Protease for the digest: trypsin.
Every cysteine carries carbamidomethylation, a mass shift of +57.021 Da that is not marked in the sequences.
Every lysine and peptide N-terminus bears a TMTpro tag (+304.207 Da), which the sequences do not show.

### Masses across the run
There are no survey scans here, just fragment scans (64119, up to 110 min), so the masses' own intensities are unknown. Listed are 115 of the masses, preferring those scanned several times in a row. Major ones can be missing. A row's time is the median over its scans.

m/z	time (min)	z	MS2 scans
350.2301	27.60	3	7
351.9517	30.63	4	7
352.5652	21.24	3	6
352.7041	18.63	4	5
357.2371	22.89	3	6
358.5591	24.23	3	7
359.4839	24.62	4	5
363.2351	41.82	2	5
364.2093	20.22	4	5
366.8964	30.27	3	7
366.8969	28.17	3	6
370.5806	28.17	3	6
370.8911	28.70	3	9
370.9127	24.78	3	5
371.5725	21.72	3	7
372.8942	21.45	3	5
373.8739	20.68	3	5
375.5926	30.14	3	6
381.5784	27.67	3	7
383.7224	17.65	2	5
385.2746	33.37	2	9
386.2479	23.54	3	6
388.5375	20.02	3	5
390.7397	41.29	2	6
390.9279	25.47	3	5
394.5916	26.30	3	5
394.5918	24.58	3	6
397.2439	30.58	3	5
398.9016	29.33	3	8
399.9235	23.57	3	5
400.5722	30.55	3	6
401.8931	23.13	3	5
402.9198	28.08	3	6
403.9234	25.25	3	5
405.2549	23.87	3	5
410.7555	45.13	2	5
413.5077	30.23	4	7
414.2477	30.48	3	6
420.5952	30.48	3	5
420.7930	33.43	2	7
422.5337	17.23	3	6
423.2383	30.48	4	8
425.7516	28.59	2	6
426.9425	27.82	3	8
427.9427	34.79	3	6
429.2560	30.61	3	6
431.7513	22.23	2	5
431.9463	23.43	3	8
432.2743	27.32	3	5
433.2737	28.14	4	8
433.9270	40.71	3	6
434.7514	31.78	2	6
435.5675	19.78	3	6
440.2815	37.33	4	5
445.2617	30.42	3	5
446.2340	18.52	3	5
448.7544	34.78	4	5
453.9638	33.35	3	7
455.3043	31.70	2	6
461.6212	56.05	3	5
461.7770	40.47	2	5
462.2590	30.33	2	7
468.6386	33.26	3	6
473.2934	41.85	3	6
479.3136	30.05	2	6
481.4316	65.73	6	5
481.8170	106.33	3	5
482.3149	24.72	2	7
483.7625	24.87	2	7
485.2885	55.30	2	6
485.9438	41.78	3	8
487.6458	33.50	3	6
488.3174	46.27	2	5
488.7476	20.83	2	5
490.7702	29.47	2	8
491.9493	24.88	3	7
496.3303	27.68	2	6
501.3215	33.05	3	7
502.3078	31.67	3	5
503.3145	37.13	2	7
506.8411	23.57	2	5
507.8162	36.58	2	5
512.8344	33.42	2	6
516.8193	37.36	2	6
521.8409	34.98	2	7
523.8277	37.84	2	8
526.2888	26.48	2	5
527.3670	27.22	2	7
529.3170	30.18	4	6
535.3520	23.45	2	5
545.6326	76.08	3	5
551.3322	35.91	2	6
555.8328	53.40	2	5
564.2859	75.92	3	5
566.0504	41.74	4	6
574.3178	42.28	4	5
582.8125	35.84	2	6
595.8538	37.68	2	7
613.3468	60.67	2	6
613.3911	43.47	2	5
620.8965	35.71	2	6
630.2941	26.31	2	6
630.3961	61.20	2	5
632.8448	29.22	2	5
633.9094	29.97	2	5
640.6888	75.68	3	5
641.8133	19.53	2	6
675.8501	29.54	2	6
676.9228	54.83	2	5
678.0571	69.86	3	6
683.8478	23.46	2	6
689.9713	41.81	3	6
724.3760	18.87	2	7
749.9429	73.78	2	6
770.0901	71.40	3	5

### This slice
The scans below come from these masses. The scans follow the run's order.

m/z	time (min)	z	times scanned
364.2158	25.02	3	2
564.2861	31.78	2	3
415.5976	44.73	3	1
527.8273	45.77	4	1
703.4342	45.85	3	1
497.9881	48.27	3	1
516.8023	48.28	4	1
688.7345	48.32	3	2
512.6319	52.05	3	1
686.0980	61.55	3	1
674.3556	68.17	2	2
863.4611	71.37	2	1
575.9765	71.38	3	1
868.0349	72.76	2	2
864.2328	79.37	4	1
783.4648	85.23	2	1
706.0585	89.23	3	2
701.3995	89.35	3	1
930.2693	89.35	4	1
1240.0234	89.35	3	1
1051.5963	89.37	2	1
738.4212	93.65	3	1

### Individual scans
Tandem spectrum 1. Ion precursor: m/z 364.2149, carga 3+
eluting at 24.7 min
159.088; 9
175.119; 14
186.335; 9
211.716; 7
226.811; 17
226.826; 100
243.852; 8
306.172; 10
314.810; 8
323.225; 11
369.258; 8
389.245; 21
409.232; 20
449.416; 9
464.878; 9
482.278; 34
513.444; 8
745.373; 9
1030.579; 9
Top candidate: unidentified

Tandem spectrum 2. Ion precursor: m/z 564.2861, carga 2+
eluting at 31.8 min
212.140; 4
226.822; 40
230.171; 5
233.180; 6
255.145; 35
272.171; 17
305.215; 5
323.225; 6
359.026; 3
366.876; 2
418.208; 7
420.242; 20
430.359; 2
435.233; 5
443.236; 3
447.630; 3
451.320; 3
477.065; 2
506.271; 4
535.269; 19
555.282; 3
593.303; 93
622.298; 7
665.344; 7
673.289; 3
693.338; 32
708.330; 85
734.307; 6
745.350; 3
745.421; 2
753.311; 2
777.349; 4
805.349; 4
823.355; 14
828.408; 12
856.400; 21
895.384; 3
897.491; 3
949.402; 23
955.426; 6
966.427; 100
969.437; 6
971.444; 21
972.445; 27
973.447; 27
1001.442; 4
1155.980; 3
Top candidate: N(deam)DSAYPR (confidence 99%)
Interpreted peaks: 272.171 y2 | 435.233 y3 | 506.271 y4 | 593.303 y5 | 708.330 y6 | 420.242 b1 | 535.269 b2 | 622.298 b3 | 693.338 b4 | 856.400 b5 | 255.145 y2-NH3 | 418.208 y3-NH3 | 665.344 a4 | 828.408 a5 | 555.282 parent-H2O²⁺ | 305.215 intact tag

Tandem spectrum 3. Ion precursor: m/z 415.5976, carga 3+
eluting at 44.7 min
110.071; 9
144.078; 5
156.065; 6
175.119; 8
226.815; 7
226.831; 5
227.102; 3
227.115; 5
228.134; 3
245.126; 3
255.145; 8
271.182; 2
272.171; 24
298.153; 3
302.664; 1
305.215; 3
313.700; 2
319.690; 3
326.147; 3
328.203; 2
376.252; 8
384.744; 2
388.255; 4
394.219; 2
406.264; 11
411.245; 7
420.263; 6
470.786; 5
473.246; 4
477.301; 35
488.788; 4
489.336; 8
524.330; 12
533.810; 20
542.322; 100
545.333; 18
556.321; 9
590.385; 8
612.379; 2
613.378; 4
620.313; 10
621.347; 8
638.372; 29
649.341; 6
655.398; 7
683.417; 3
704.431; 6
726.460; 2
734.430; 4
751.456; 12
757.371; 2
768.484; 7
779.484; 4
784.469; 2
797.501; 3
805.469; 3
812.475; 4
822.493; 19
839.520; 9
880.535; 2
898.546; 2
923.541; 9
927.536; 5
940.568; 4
Top candidate: TALNLRPR (confidence 99%)
Interpreted peaks: 175.119 y1 | 272.171 y2 | 271.182 y4²⁺ | 655.398 y5 | 328.203 y5²⁺ | 768.484 y6 | 384.744 y6²⁺ | 839.520 y7 | 420.263 y7²⁺ | 406.264 b1 | 477.301 b2 | 590.385 b3 | 704.431 b4 | 255.145 y2-NH3 | 411.245 y3-NH3 | 524.330 y4-NH3 | 638.372 y5-NH3 | 319.690 y5-NH3²⁺ | 751.456 y6-NH3 | 822.493 y7-NH3 | 228.134 internal LN | 305.215 intact tag

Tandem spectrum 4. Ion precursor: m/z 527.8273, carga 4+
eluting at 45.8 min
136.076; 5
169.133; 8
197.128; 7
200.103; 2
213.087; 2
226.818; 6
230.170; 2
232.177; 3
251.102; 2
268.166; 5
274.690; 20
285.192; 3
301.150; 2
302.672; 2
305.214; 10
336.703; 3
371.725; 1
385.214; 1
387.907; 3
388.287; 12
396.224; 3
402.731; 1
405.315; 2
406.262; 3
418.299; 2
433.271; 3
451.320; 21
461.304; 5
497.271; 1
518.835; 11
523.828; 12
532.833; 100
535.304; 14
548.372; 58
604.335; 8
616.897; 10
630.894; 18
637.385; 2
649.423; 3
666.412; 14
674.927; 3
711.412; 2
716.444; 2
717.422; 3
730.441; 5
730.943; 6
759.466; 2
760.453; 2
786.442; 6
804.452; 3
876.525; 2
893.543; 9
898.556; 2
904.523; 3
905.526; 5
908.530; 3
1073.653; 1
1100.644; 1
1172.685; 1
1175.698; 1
Top candidate: TEPKPVAQTPK (confidence 99%)
Interpreted peaks: 451.320 y1 | 548.372 y2 | 274.690 y2²⁺ | 649.423 y3 | 406.262 b1 | 535.304 b2 | 532.833 b4²⁺ | 630.894 b6²⁺ | 666.412 b7²⁺ | 730.441 b8²⁺ | 759.466 y4-H2O | 760.453 y4-NH3 | 523.828 b4-H2O²⁺ | 169.133 internal PV-CO | 197.128 internal PV | 200.103 internal AQ | 268.166 internal PVA | 301.150 internal AQT | 396.224 internal PVAQ | 497.271 internal PVAQT | 305.214 intact tag | 730.943 b8²⁺ isotope

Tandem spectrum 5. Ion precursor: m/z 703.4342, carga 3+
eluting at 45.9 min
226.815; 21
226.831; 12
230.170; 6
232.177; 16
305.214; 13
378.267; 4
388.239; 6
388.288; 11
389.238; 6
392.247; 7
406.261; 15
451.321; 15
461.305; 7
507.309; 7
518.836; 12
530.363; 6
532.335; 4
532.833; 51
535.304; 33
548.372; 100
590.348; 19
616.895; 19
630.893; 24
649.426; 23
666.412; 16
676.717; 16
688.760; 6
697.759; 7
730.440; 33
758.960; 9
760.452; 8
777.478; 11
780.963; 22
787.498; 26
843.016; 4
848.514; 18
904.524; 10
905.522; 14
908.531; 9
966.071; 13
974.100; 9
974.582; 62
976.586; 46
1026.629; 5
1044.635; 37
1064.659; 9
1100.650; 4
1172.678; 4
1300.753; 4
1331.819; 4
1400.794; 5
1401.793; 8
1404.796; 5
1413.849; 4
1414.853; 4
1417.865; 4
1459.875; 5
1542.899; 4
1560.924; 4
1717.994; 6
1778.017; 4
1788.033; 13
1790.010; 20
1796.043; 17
The same neutral mass as scan 4, at another charge and at about the same time. Shared peaks include scan 4's b2, b4²⁺, b6²⁺, b7²⁺, b8²⁺, y1, y2 and y3.
Top candidate: TEPKPVAQTPK (confidence 99%)
Interpreted peaks: 451.321 y1 | 548.372 y2 | 649.426 y3 | 777.478 y4 | 848.514 y5 | 1044.635 y7 | 787.498 y9²⁺ | 406.261 b1 | 535.304 b2 | 1064.659 b4 | 532.833 b4²⁺ | 630.893 b6²⁺ | 1331.819 b7 | 666.412 b7²⁺ | 1459.875 b8 | 730.440 b8²⁺ | 1560.924 b9 | 780.963 b9²⁺ | 530.363 y2-H2O | 760.452 y4-NH3 | 1026.629 y7-H2O | 843.016 y10-H2O²⁺ | 1542.899 b9-H2O | 378.267 a1 | 507.309 a2 | 697.759 parent-NH3³⁺ | 305.214 intact tag

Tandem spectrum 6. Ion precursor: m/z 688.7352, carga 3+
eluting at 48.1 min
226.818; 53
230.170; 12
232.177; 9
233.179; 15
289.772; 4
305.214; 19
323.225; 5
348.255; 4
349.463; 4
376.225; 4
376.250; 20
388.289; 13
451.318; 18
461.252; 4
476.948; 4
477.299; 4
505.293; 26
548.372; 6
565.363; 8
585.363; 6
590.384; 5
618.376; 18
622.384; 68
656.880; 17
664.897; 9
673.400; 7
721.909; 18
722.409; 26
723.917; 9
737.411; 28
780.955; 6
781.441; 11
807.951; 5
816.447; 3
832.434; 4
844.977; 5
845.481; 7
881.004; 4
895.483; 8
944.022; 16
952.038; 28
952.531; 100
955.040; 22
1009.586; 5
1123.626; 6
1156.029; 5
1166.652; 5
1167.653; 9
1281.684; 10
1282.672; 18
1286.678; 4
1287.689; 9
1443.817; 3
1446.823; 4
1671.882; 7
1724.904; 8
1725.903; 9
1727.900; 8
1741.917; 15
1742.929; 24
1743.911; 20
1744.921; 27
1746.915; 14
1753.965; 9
Top candidate: AEIYNKDGNK (confidence 99%)
Interpreted peaks: 451.318 y1 | 565.363 y2 | 622.384 y3 | 737.411 y4 | 585.363 y5²⁺ | 1446.823 y7 | 723.917 y7²⁺ | 844.977 y9²⁺ | 376.250 b1 | 505.293 b2 | 618.376 b3 | 781.441 b4 | 895.483 b5 | 721.909 b7²⁺ | 348.255 a1 | 477.299 a2 | 590.384 a3 | 305.214 intact tag | 722.409 b7²⁺ isotope | 845.481 y9²⁺ isotope

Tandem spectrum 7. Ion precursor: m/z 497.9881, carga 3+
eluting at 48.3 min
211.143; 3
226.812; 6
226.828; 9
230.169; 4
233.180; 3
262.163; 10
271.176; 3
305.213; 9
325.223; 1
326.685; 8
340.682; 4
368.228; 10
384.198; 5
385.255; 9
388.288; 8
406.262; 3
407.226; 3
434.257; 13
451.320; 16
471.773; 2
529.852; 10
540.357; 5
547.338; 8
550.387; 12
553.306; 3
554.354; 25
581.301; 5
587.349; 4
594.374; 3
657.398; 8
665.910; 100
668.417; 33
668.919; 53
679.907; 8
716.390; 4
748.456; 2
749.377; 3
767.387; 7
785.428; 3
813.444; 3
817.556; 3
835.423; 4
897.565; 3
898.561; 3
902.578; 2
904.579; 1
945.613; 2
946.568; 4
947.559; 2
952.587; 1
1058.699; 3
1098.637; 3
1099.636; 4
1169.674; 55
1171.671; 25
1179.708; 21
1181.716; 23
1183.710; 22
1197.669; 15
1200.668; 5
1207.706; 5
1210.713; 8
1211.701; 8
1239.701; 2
Top candidate: ELQKPLR (confidence 65%)
Interpreted peaks: 385.255 y3 | 817.556 y4 | 945.613 y5 | 1058.699 y6 | 529.852 y6²⁺ | 434.257 b1 | 547.338 b2 | 554.354 b4²⁺ | 271.176 y2-NH3 | 368.228 y3-NH3 | 406.262 a1 | 305.213 intact tag

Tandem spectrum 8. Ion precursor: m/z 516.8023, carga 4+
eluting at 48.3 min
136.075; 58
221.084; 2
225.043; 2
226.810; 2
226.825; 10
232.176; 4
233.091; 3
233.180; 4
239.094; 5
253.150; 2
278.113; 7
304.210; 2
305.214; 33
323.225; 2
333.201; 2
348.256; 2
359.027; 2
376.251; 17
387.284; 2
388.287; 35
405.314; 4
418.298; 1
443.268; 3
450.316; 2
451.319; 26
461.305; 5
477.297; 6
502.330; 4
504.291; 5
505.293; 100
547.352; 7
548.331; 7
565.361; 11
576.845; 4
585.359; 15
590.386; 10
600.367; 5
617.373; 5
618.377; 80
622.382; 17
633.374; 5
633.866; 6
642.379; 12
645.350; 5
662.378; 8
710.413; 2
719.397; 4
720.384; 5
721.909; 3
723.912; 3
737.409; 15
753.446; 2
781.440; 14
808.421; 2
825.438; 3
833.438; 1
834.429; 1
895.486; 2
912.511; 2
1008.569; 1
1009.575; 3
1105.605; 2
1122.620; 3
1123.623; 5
The same neutral mass as scan 6, at another charge and at about the same time. Recurring here: that scan's b5, b7²⁺, y1, y2, y3, y4, y5²⁺ and y7²⁺.
Top candidate: AEIYNKDGNK (confidence 99%)
Interpreted peaks: 451.319 y1 | 565.361 y2 | 622.382 y3 | 737.409 y4 | 585.359 y5²⁺ | 642.379 y6²⁺ | 723.912 y7²⁺ | 376.251 b1 | 505.293 b2 | 618.377 b3 | 781.440 b4 | 895.486 b5 | 721.909 b7²⁺ | 547.352 y2-H2O | 548.331 y2-NH3 | 719.397 y4-H2O | 720.384 y4-NH3 | 576.845 y5-NH3²⁺ | 633.374 y6-H2O²⁺ | 633.866 y6-NH3²⁺ | 600.367 b3-H2O | 348.256 a1 | 477.297 a2 | 590.386 a3 | 753.446 a4 | 278.113 internal YN | 662.378 internal NKD | 710.413 internal YNK | 825.438 internal YNKD | 136.075 Y immonium | 305.214 intact tag

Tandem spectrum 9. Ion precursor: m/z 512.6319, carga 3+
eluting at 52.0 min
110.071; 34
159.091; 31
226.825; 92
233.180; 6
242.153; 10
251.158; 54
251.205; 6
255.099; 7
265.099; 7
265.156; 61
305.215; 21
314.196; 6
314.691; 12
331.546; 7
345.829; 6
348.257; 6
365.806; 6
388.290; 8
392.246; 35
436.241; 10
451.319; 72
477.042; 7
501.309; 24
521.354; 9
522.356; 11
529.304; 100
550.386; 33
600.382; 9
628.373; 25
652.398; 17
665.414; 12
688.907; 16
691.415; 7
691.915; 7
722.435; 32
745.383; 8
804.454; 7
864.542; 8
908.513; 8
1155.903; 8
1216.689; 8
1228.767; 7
Top candidate: SHVWGN(deam)VK (confidence 99%)
Interpreted peaks: 451.319 y1 | 550.386 y2 | 665.414 y3 | 722.435 y4 | 908.513 y5 | 392.246 b1 | 529.304 b2 | 265.156 b2²⁺ | 628.373 b3 | 314.691 b3²⁺ | 436.241 b5²⁺ | 501.309 a2 | 600.382 a3 | 110.071 H immonium | 159.091 W immonium | 305.215 intact tag

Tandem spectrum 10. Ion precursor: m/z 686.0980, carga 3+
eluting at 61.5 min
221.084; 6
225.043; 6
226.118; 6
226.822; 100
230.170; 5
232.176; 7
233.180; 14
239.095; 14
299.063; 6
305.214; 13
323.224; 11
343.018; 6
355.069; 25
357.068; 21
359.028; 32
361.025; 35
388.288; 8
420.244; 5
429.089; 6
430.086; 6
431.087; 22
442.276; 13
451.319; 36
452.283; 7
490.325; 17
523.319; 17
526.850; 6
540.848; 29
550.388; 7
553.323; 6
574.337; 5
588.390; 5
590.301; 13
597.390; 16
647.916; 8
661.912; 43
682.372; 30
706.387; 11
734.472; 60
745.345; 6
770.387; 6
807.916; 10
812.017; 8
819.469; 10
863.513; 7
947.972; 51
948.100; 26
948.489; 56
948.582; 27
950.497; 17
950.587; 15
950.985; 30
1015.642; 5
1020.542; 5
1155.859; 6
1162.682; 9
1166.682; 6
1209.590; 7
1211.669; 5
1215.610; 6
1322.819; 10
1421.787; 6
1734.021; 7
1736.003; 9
Top candidate: EKLTIEPSVK (confidence 99%)
Interpreted peaks: 451.319 y1 | 550.388 y2 | 734.472 y4 | 863.513 y5 | 812.017 y9²⁺ | 490.325 b3²⁺ | 540.848 b4²⁺ | 597.390 b5²⁺ | 1322.819 b6 | 661.912 b6²⁺ | 588.390 b5-H2O²⁺ | 305.214 intact tag

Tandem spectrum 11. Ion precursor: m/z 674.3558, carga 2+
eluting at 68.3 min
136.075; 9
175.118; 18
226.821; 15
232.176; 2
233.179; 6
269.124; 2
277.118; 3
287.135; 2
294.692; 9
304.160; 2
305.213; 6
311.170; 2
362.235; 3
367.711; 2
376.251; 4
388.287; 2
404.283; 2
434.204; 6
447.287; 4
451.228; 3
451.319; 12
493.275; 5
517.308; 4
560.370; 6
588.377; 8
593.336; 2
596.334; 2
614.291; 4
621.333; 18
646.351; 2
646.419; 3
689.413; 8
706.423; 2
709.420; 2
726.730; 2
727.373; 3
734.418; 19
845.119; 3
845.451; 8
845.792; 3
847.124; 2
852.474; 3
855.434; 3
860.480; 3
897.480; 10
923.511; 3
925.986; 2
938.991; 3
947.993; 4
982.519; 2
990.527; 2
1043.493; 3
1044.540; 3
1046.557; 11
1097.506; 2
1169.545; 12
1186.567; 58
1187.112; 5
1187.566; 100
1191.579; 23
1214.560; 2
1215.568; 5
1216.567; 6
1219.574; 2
Top candidate: GMQLYFER (confidence 99%)
Interpreted peaks: 175.118 y1 | 304.160 y2 | 451.228 y3 | 614.291 y4 | 727.373 y5 | 855.434 y6 | 362.235 b1 | 493.275 b2 | 621.333 b3 | 734.418 b4 | 897.480 b5 | 1044.540 b6 | 287.135 y2-NH3 | 434.204 y3-NH3 | 593.336 a3 | 706.423 a4 | 136.075 Y immonium | 305.213 intact tag
Probably co-isolated: AAIEYAIANDRDSVTLVHK, 4+, precursor 674.38. Ions: 447.287 b2 | 451.319 y1 | 560.370 b3 | 588.377 y2 | 689.413 b4 | 852.474 b5 | 923.511 b6

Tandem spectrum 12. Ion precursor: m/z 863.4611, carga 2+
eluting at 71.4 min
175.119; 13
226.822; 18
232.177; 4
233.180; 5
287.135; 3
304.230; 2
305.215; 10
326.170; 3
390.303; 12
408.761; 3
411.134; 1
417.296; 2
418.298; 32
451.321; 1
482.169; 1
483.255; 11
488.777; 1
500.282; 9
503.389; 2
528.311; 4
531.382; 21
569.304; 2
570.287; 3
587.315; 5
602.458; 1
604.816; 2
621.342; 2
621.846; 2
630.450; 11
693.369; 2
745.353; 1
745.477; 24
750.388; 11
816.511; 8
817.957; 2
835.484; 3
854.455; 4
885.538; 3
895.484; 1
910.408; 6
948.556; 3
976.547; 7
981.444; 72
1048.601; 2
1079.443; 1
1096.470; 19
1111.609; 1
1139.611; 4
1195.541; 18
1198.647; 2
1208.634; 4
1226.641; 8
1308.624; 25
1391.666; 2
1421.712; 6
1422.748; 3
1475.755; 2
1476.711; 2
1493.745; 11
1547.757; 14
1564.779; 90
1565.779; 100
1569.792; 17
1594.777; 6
Top candidate: LLVDACYSPVER (confidence 99%)
Interpreted peaks: 175.119 y1 | 500.282 y4 | 587.315 y5 | 910.408 y7 | 981.444 y8 | 1096.470 y9 | 1195.541 y10 | 1308.624 y11 | 418.298 b1 | 531.382 b2 | 630.450 b3 | 745.477 b4 | 816.511 b5 | 976.547 b6 | 1139.611 b7 | 1226.641 b8 | 287.135 y2-NH3 | 483.255 y4-NH3 | 569.304 y5-H2O | 570.287 y5-NH3 | 1079.443 y9-NH3 | 1208.634 b8-H2O | 390.303 a1 | 503.389 a2 | 602.458 a3 | 948.556 a6 | 1111.609 a7 | 1198.647 a8 | 854.455 parent-H2O²⁺ | 326.170 internal PVE | 411.134 internal CYS | 482.169 internal ACYS | 305.215 intact tag

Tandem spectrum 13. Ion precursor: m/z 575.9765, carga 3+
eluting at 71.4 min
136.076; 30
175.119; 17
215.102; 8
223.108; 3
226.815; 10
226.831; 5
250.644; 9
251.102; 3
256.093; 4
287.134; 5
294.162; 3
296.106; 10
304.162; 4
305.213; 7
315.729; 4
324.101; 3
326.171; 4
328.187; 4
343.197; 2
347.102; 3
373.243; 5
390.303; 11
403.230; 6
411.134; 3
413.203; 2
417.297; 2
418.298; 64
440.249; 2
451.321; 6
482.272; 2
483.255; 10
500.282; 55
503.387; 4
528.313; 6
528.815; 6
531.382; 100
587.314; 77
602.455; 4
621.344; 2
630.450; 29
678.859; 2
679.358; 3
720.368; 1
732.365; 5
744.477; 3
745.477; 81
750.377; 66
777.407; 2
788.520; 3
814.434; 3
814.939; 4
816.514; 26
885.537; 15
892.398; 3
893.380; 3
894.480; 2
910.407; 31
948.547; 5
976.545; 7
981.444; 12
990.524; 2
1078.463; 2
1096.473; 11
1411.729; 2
The same neutral mass as scan 12, at another charge and at about the same time. Recurring here: that scan's b5, b6, y1, y4, y5, y7, y8 and y9.
Top candidate: LLVDACYSPVER (confidence 99%)
Interpreted peaks: 175.119 y1 | 304.162 y2 | 403.230 y3 | 500.282 y4 | 250.644 y4²⁺ | 587.314 y5 | 294.162 y5²⁺ | 750.377 y6 | 910.407 y7 | 981.444 y8 | 1096.473 y9 | 418.298 b1 | 531.382 b2 | 630.450 b3 | 745.477 b4 | 816.514 b5 | 976.545 b6 | 287.134 y2-NH3 | 482.272 y4-H2O | 483.255 y4-NH3 | 732.365 y6-H2O | 892.398 y7-H2O | 893.380 y7-NH3 | 1078.463 y9-H2O | 390.303 a1 | 503.387 a2 | 602.455 a3 | 788.520 a5 | 948.547 a6 | 215.102 internal VD | 223.108 internal YS-CO | 251.102 internal YS | 296.106 internal CY-CO | 324.101 internal CY | 326.171 internal PVE | 328.187 internal LVD | 347.102 internal DAC | 411.134 internal CYS | 413.203 internal SPVE | 136.076 Y immonium | 305.213 intact tag

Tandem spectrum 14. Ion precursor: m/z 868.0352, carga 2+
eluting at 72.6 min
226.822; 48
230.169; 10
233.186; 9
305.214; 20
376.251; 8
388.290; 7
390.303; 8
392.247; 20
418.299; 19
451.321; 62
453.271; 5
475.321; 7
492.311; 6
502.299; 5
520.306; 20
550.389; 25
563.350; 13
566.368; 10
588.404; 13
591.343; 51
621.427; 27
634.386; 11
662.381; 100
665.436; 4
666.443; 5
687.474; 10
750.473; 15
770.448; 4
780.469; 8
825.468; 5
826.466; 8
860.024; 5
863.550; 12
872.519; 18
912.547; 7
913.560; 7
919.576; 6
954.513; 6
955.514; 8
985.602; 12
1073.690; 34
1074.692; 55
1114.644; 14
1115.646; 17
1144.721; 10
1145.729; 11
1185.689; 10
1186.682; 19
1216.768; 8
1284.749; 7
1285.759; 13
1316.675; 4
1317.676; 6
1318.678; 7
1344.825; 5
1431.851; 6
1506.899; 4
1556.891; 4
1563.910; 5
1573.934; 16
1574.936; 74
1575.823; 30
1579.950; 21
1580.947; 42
Top candidate: SQAAPLLEAVK (confidence 99%)
Interpreted peaks: 451.321 y1 | 550.389 y2 | 621.427 y3 | 750.473 y4 | 863.550 y5 | 1073.690 y7 | 1144.721 y8 | 392.247 b1 | 520.306 b2 | 591.343 b3 | 662.381 b4 | 872.519 b6 | 985.602 b7 | 1114.644 b8 | 1185.689 b9 | 1284.749 b10 | 502.299 b2-H2O | 492.311 a2 | 563.350 a3 | 634.386 a4 | 453.271 internal PLLE | 305.214 intact tag | 1115.646 b8 isotope | 1145.729 y8 isotope

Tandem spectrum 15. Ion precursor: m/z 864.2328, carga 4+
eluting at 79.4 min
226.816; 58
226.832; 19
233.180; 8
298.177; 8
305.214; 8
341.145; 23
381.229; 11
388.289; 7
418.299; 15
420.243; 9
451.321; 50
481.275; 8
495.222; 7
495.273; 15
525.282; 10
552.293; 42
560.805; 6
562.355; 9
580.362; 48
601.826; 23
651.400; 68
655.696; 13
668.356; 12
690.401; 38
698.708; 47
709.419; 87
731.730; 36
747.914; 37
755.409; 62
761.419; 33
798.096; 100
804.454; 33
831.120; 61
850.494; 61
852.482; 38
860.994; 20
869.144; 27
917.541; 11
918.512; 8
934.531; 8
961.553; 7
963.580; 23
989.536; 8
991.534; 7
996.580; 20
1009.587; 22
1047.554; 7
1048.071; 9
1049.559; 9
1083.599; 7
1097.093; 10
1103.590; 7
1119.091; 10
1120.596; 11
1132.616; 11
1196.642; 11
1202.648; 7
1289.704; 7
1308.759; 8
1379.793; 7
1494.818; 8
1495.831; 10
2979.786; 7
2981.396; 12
Top candidate: DFTIAHNVNSKEEVAQVLAQAEK (confidence 99%)
Interpreted peaks: 451.321 y1 | 580.362 y2 | 651.400 y3 | 850.494 y5 | 963.580 y6 | 420.243 b1 | 668.356 b3 | 852.482 b5 | 989.536 b6 | 495.273 b6²⁺ | 1103.590 b7 | 552.293 b7²⁺ | 1202.648 b8 | 601.826 b8²⁺ | 918.512 b11²⁺ | 655.696 b12³⁺ | 1047.554 b13²⁺ | 698.708 b13³⁺ | 1097.093 b14²⁺ | 731.730 b14³⁺ | 1132.616 b15²⁺ | 755.409 b15³⁺ | 1196.642 b16²⁺ | 798.096 b16³⁺ | 831.120 b17³⁺ | 562.355 y2-H2O | 381.229 y4-H2O²⁺ | 305.214 intact tag

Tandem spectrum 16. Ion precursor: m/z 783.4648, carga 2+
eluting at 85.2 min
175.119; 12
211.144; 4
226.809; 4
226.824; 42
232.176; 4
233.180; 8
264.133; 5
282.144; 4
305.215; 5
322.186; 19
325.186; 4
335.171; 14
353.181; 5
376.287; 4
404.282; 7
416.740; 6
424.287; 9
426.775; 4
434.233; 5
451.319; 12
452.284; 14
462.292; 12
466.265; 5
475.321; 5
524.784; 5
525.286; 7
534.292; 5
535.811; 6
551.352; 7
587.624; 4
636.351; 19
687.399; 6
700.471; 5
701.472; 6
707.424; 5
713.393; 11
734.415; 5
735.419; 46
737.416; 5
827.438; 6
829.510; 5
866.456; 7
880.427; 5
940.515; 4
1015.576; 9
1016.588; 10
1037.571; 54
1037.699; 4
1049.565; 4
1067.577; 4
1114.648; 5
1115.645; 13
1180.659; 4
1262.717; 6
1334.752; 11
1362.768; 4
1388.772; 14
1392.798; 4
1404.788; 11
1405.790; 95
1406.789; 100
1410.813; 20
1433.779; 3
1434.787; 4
Top candidate: FVGEEVTLVLR (confidence 90%)
Interpreted peaks: 175.119 y1 | 700.471 y6 | 829.510 y7 | 1015.576 y9 | 1114.648 y10 | 452.284 b1 | 551.352 b2 | 737.416 b4 | 866.456 b5 | 424.287 a1 | 305.215 intact tag | 1016.588 y9 isotope

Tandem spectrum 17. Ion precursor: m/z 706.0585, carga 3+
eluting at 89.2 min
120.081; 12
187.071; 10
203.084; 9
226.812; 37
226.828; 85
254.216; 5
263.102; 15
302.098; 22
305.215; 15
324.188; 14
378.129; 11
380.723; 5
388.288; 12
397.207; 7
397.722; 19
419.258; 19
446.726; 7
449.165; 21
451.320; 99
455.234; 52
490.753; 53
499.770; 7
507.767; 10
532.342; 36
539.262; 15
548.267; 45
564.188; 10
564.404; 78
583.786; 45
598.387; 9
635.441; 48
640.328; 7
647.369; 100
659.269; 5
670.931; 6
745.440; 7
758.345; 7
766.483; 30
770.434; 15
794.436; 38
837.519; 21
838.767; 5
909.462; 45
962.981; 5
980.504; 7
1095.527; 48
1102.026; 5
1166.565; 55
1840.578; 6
Top candidate: NIDFDADALAMALK (confidence 99%)
Interpreted peaks: 451.320 y1 | 564.404 y2 | 635.441 y3 | 766.483 y4 | 837.519 y5 | 419.258 b1 | 532.342 b2 | 647.369 b3 | 794.436 b4 | 909.462 b5 | 980.504 b6 | 1095.527 b7 | 1166.565 b8 | 187.071 internal DA | 203.084 internal AM | 263.102 internal DF | 302.098 internal DAD | 378.129 internal DFD | 449.165 internal DFDA | 120.081 F immonium | 305.215 intact tag

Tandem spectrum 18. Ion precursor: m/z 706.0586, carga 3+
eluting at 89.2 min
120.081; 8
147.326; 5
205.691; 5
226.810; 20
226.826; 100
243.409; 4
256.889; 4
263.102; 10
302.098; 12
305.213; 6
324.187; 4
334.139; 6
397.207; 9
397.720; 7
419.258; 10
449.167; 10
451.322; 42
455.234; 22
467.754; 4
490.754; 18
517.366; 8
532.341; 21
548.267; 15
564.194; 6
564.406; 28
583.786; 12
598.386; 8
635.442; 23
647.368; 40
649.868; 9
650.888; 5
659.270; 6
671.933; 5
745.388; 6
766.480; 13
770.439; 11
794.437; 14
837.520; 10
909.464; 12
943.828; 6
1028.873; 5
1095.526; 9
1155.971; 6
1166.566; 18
Same precursor as scan 17 and at about the same time. Shared peaks include scan 17's b5, b7, b8, y1, y2, y3, y4 and y5.
Top candidate: NIDFDADALAMALK (confidence 99%)
Interpreted peaks: 451.322 y1 | 564.406 y2 | 635.442 y3 | 766.480 y4 | 837.520 y5 | 419.258 b1 | 532.341 b2 | 647.368 b3 | 794.437 b4 | 909.464 b5 | 1095.526 b7 | 1166.566 b8 | 263.102 internal DF | 302.098 internal DAD | 334.139 internal FDA | 449.167 internal DFDA | 120.081 F immonium | 305.213 intact tag

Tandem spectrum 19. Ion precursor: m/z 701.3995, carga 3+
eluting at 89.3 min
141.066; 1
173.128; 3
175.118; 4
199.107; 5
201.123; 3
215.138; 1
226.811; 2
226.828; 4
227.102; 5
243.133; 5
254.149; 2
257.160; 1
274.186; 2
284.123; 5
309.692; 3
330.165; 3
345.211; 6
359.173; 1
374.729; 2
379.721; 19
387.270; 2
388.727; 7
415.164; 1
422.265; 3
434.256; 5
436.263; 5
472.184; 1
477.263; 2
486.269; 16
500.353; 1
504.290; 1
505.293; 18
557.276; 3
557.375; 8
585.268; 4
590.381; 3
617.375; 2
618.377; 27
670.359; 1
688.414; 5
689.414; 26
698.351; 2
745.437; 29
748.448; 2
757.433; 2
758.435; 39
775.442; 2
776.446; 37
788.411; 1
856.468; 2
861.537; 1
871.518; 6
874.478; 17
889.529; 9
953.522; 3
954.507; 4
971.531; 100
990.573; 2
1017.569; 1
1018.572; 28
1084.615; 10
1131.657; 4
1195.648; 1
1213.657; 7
Top candidate: EALASLELPEGMGLIVR (confidence 99%)
Interpreted peaks: 175.118 y1 | 274.186 y2 | 387.270 y3 | 500.353 y4 | 557.375 y5 | 688.414 y6 | 745.437 y7 | 874.478 y8 | 971.531 y9 | 486.269 y9²⁺ | 1084.615 y10 | 1213.657 y11 | 434.256 b1 | 505.293 b2 | 618.377 b3 | 689.414 b4 | 776.446 b5 | 889.529 b6 | 1018.572 b7 | 1131.657 b8 | 257.160 y2-NH3 | 856.468 y8-H2O | 953.522 y9-H2O | 954.507 y9-NH3 | 477.263 y9-H2O²⁺ | 1195.648 y11-H2O | 758.435 b5-H2O | 871.518 b6-H2O | 590.381 a3 | 748.448 a5 | 861.537 a6 | 990.573 a7 | 173.128 internal SL-CO | 199.107 internal PE-CO | 201.123 internal SL | 215.138 internal LE-CO | 227.102 internal PE | 243.133 internal LE | 284.123 internal PEG | 330.165 internal SLE | 359.173 internal GMGL | 415.164 internal PEGM | 472.184 internal PEGMG | 585.268 internal PEGMGL

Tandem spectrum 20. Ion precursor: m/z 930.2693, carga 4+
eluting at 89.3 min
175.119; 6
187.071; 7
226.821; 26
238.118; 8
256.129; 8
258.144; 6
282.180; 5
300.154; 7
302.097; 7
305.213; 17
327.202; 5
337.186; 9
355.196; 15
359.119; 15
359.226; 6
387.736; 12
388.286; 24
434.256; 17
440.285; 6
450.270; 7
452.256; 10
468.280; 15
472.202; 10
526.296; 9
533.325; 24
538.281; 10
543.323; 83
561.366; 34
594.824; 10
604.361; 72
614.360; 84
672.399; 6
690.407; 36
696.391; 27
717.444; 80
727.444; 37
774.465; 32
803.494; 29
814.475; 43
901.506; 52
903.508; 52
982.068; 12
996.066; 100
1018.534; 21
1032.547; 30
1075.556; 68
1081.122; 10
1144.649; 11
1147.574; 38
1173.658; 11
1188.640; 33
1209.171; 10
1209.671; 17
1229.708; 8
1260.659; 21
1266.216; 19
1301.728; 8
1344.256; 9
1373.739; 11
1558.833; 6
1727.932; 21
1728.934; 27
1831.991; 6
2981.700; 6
Top candidate: EVALGEN(deam)GIIEGAKPGTVLIDMSSIAPLASR (confidence 99%)
Interpreted peaks: 175.119 y1 | 543.323 y5 | 614.360 y6 | 727.444 y7 | 814.475 y8 | 901.506 y9 | 1032.547 y10 | 1147.574 y11 | 1260.659 y12 | 1373.739 y13 | 1727.932 y17 | 1144.649 y20²⁺ | 1209.171 y21²⁺ | 434.256 b1 | 533.325 b2 | 604.361 b3 | 717.444 b4 | 774.465 b5 | 903.508 b6 | 1018.534 b7 | 1075.556 b8 | 1188.640 b9 | 1301.728 b10 | 1558.833 b13 | 996.066 b14²⁺ | 1229.708 b19²⁺ | 526.296 y5-NH3 | 187.071 internal GE | 238.118 internal PGT-H2O | 256.129 internal PGT | 258.144 internal GTV | 282.180 internal IAP | 300.154 internal LGE | 302.097 internal GEN(deam) | 355.196 internal PGTV | 359.119 internal GEN(deam)G | 468.280 internal PGTVL | 561.366 internal GAK | 690.407 internal EGAK | 305.213 intact tag | 1209.671 y21²⁺ isotope | 1728.934 y17 isotope

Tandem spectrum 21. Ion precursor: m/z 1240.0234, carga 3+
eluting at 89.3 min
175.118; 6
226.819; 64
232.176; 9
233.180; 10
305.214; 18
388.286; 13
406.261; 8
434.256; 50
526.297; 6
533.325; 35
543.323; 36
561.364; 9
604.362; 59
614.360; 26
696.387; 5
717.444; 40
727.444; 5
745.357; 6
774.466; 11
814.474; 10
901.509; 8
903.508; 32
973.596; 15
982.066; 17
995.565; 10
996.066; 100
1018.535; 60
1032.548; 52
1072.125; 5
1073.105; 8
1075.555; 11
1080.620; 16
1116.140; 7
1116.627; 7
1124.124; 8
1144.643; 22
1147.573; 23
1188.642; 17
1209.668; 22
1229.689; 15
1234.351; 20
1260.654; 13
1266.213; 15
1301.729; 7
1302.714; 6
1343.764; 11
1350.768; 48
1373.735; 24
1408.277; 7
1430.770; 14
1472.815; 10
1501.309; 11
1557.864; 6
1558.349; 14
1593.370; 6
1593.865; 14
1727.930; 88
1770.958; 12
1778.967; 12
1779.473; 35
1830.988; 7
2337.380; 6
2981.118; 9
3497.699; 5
Same neutral mass as scan 20, at another charge and at about the same time. Recurring here: scan 20's y8, y9, y10, y11, y12, y13, y17 and y20²⁺.
Top candidate: EVALGEN(deam)GIIEGAKPGTVLIDMSSIAPLASR (confidence 99%)
Interpreted peaks: 175.118 y1 | 543.323 y5 | 614.360 y6 | 727.444 y7 | 814.474 y8 | 901.509 y9 | 1032.548 y10 | 1147.573 y11 | 1260.654 y12 | 1373.735 y13 | 1472.815 y14 | 1727.930 y17 | 1080.620 y18²⁺ | 1116.140 y19²⁺ | 1144.643 y20²⁺ | 1350.768 y24²⁺ | 1408.277 y25²⁺ | 1501.309 y27²⁺ | 1557.864 y28²⁺ | 1593.370 y29²⁺ | 434.256 b1 | 533.325 b2 | 604.362 b3 | 717.444 b4 | 774.466 b5 | 903.508 b6 | 1018.535 b7 | 1075.555 b8 | 1188.642 b9 | 1301.729 b10 | 1430.770 b11 | 996.066 b14²⁺ | 1073.105 b16²⁺ | 1343.764 b21²⁺ | 526.297 y5-NH3 | 406.261 a1 | 1234.351 parent-NH3³⁺ | 561.364 internal GAK | 305.214 intact tag | 1593.865 y29²⁺ isotope

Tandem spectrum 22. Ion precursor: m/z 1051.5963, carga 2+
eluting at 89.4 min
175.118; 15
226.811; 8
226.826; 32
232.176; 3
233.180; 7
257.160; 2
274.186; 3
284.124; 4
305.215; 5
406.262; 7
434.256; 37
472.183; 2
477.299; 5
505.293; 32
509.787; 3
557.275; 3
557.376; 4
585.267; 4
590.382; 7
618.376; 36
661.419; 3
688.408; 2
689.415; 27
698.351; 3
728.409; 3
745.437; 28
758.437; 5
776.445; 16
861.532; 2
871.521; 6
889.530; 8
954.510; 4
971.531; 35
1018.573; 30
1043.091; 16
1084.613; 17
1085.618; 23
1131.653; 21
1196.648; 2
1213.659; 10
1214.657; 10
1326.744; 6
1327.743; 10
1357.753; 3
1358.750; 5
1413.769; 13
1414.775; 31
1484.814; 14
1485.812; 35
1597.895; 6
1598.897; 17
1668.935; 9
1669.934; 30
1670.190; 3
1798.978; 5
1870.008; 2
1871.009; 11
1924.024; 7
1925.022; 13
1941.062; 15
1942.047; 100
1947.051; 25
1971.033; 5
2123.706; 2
The same neutral mass as scan 19, at another charge and at about the same time. Shared peaks include that scan's b8, y1, y2, y5, y7, y9, y10 and y11.
Top candidate: EALASLELPEGMGLIVR (confidence 99%)
Interpreted peaks: 175.118 y1 | 274.186 y2 | 557.376 y5 | 745.437 y7 | 971.531 y9 | 1084.613 y10 | 1213.659 y11 | 1326.744 y12 | 1413.769 y13 | 1484.814 y14 | 1597.895 y15 | 1668.935 y16 | 434.256 b1 | 505.293 b2 | 618.376 b3 | 689.415 b4 | 776.445 b5 | 889.530 b6 | 1018.573 b7 | 1131.653 b8 | 1357.753 b10 | 1414.775 b11 | 257.160 y2-NH3 | 728.409 y7-NH3 | 954.510 y9-NH3 | 758.437 b5-H2O | 871.521 b6-H2O | 406.262 a1 | 477.299 a2 | 590.382 a3 | 661.419 a4 | 861.532 a6 | 1043.091 parent-NH3²⁺ | 284.124 internal PEG | 472.183 internal PEGMG | 585.267 internal PEGMGL | 305.215 intact tag | 1214.657 y11 isotope | 1358.750 b10 isotope

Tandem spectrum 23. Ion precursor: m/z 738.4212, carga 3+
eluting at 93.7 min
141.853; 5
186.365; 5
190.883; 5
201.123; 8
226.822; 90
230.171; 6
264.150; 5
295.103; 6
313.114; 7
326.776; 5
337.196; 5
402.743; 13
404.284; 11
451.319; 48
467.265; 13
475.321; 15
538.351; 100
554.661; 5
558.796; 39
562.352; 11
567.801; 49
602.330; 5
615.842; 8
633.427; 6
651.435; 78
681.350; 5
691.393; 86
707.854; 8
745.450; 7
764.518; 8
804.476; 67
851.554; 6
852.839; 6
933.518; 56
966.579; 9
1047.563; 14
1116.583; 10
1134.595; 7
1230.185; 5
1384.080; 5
Top candidate: VASEIENSLDSLLSK (confidence 99%)
Interpreted peaks: 451.319 y1 | 538.351 y2 | 651.435 y3 | 764.518 y4 | 851.554 y5 | 966.579 y6 | 404.284 b1 | 475.321 b2 | 562.352 b3 | 691.393 b4 | 804.476 b5 | 933.518 b6 | 1047.563 b7 | 1134.595 b8 | 633.427 y3-H2O | 1116.583 b8-H2O | 201.123 internal SL

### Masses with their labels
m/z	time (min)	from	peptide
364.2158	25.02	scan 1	unlabelled
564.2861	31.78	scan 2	N(deam)DSAYPR
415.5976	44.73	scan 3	TALNLRPR
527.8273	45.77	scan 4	TEPKPVAQTPK
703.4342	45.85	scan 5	TEPKPVAQTPK
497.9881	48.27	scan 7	ELQKPLR (uncertain)
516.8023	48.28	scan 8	AEIYNKDGNK
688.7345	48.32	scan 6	AEIYNKDGNK
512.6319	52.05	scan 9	SHVWGN(deam)VK
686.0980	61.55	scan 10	EKLTIEPSVK
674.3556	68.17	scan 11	GMQLYFER
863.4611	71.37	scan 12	LLVDACYSPVER
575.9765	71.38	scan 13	LLVDACYSPVER
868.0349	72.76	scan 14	SQAAPLLEAVK
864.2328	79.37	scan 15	DFTIAHNVNSKEEVAQVLAQAEK
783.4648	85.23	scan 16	FVGEEVTLVLR
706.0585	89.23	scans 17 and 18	NIDFDADALAMALK
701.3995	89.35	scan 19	EALASLELPEGMGLIVR
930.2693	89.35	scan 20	EVALGEN(deam)GIIEGAKPGTVLIDMSSIAPLASR
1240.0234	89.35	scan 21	EVALGEN(deam)GIIEGAKPGTVLIDMSSIAPLASR
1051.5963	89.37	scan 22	EALASLELPEGMGLIVR
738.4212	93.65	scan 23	VASEIENSLDSLLSK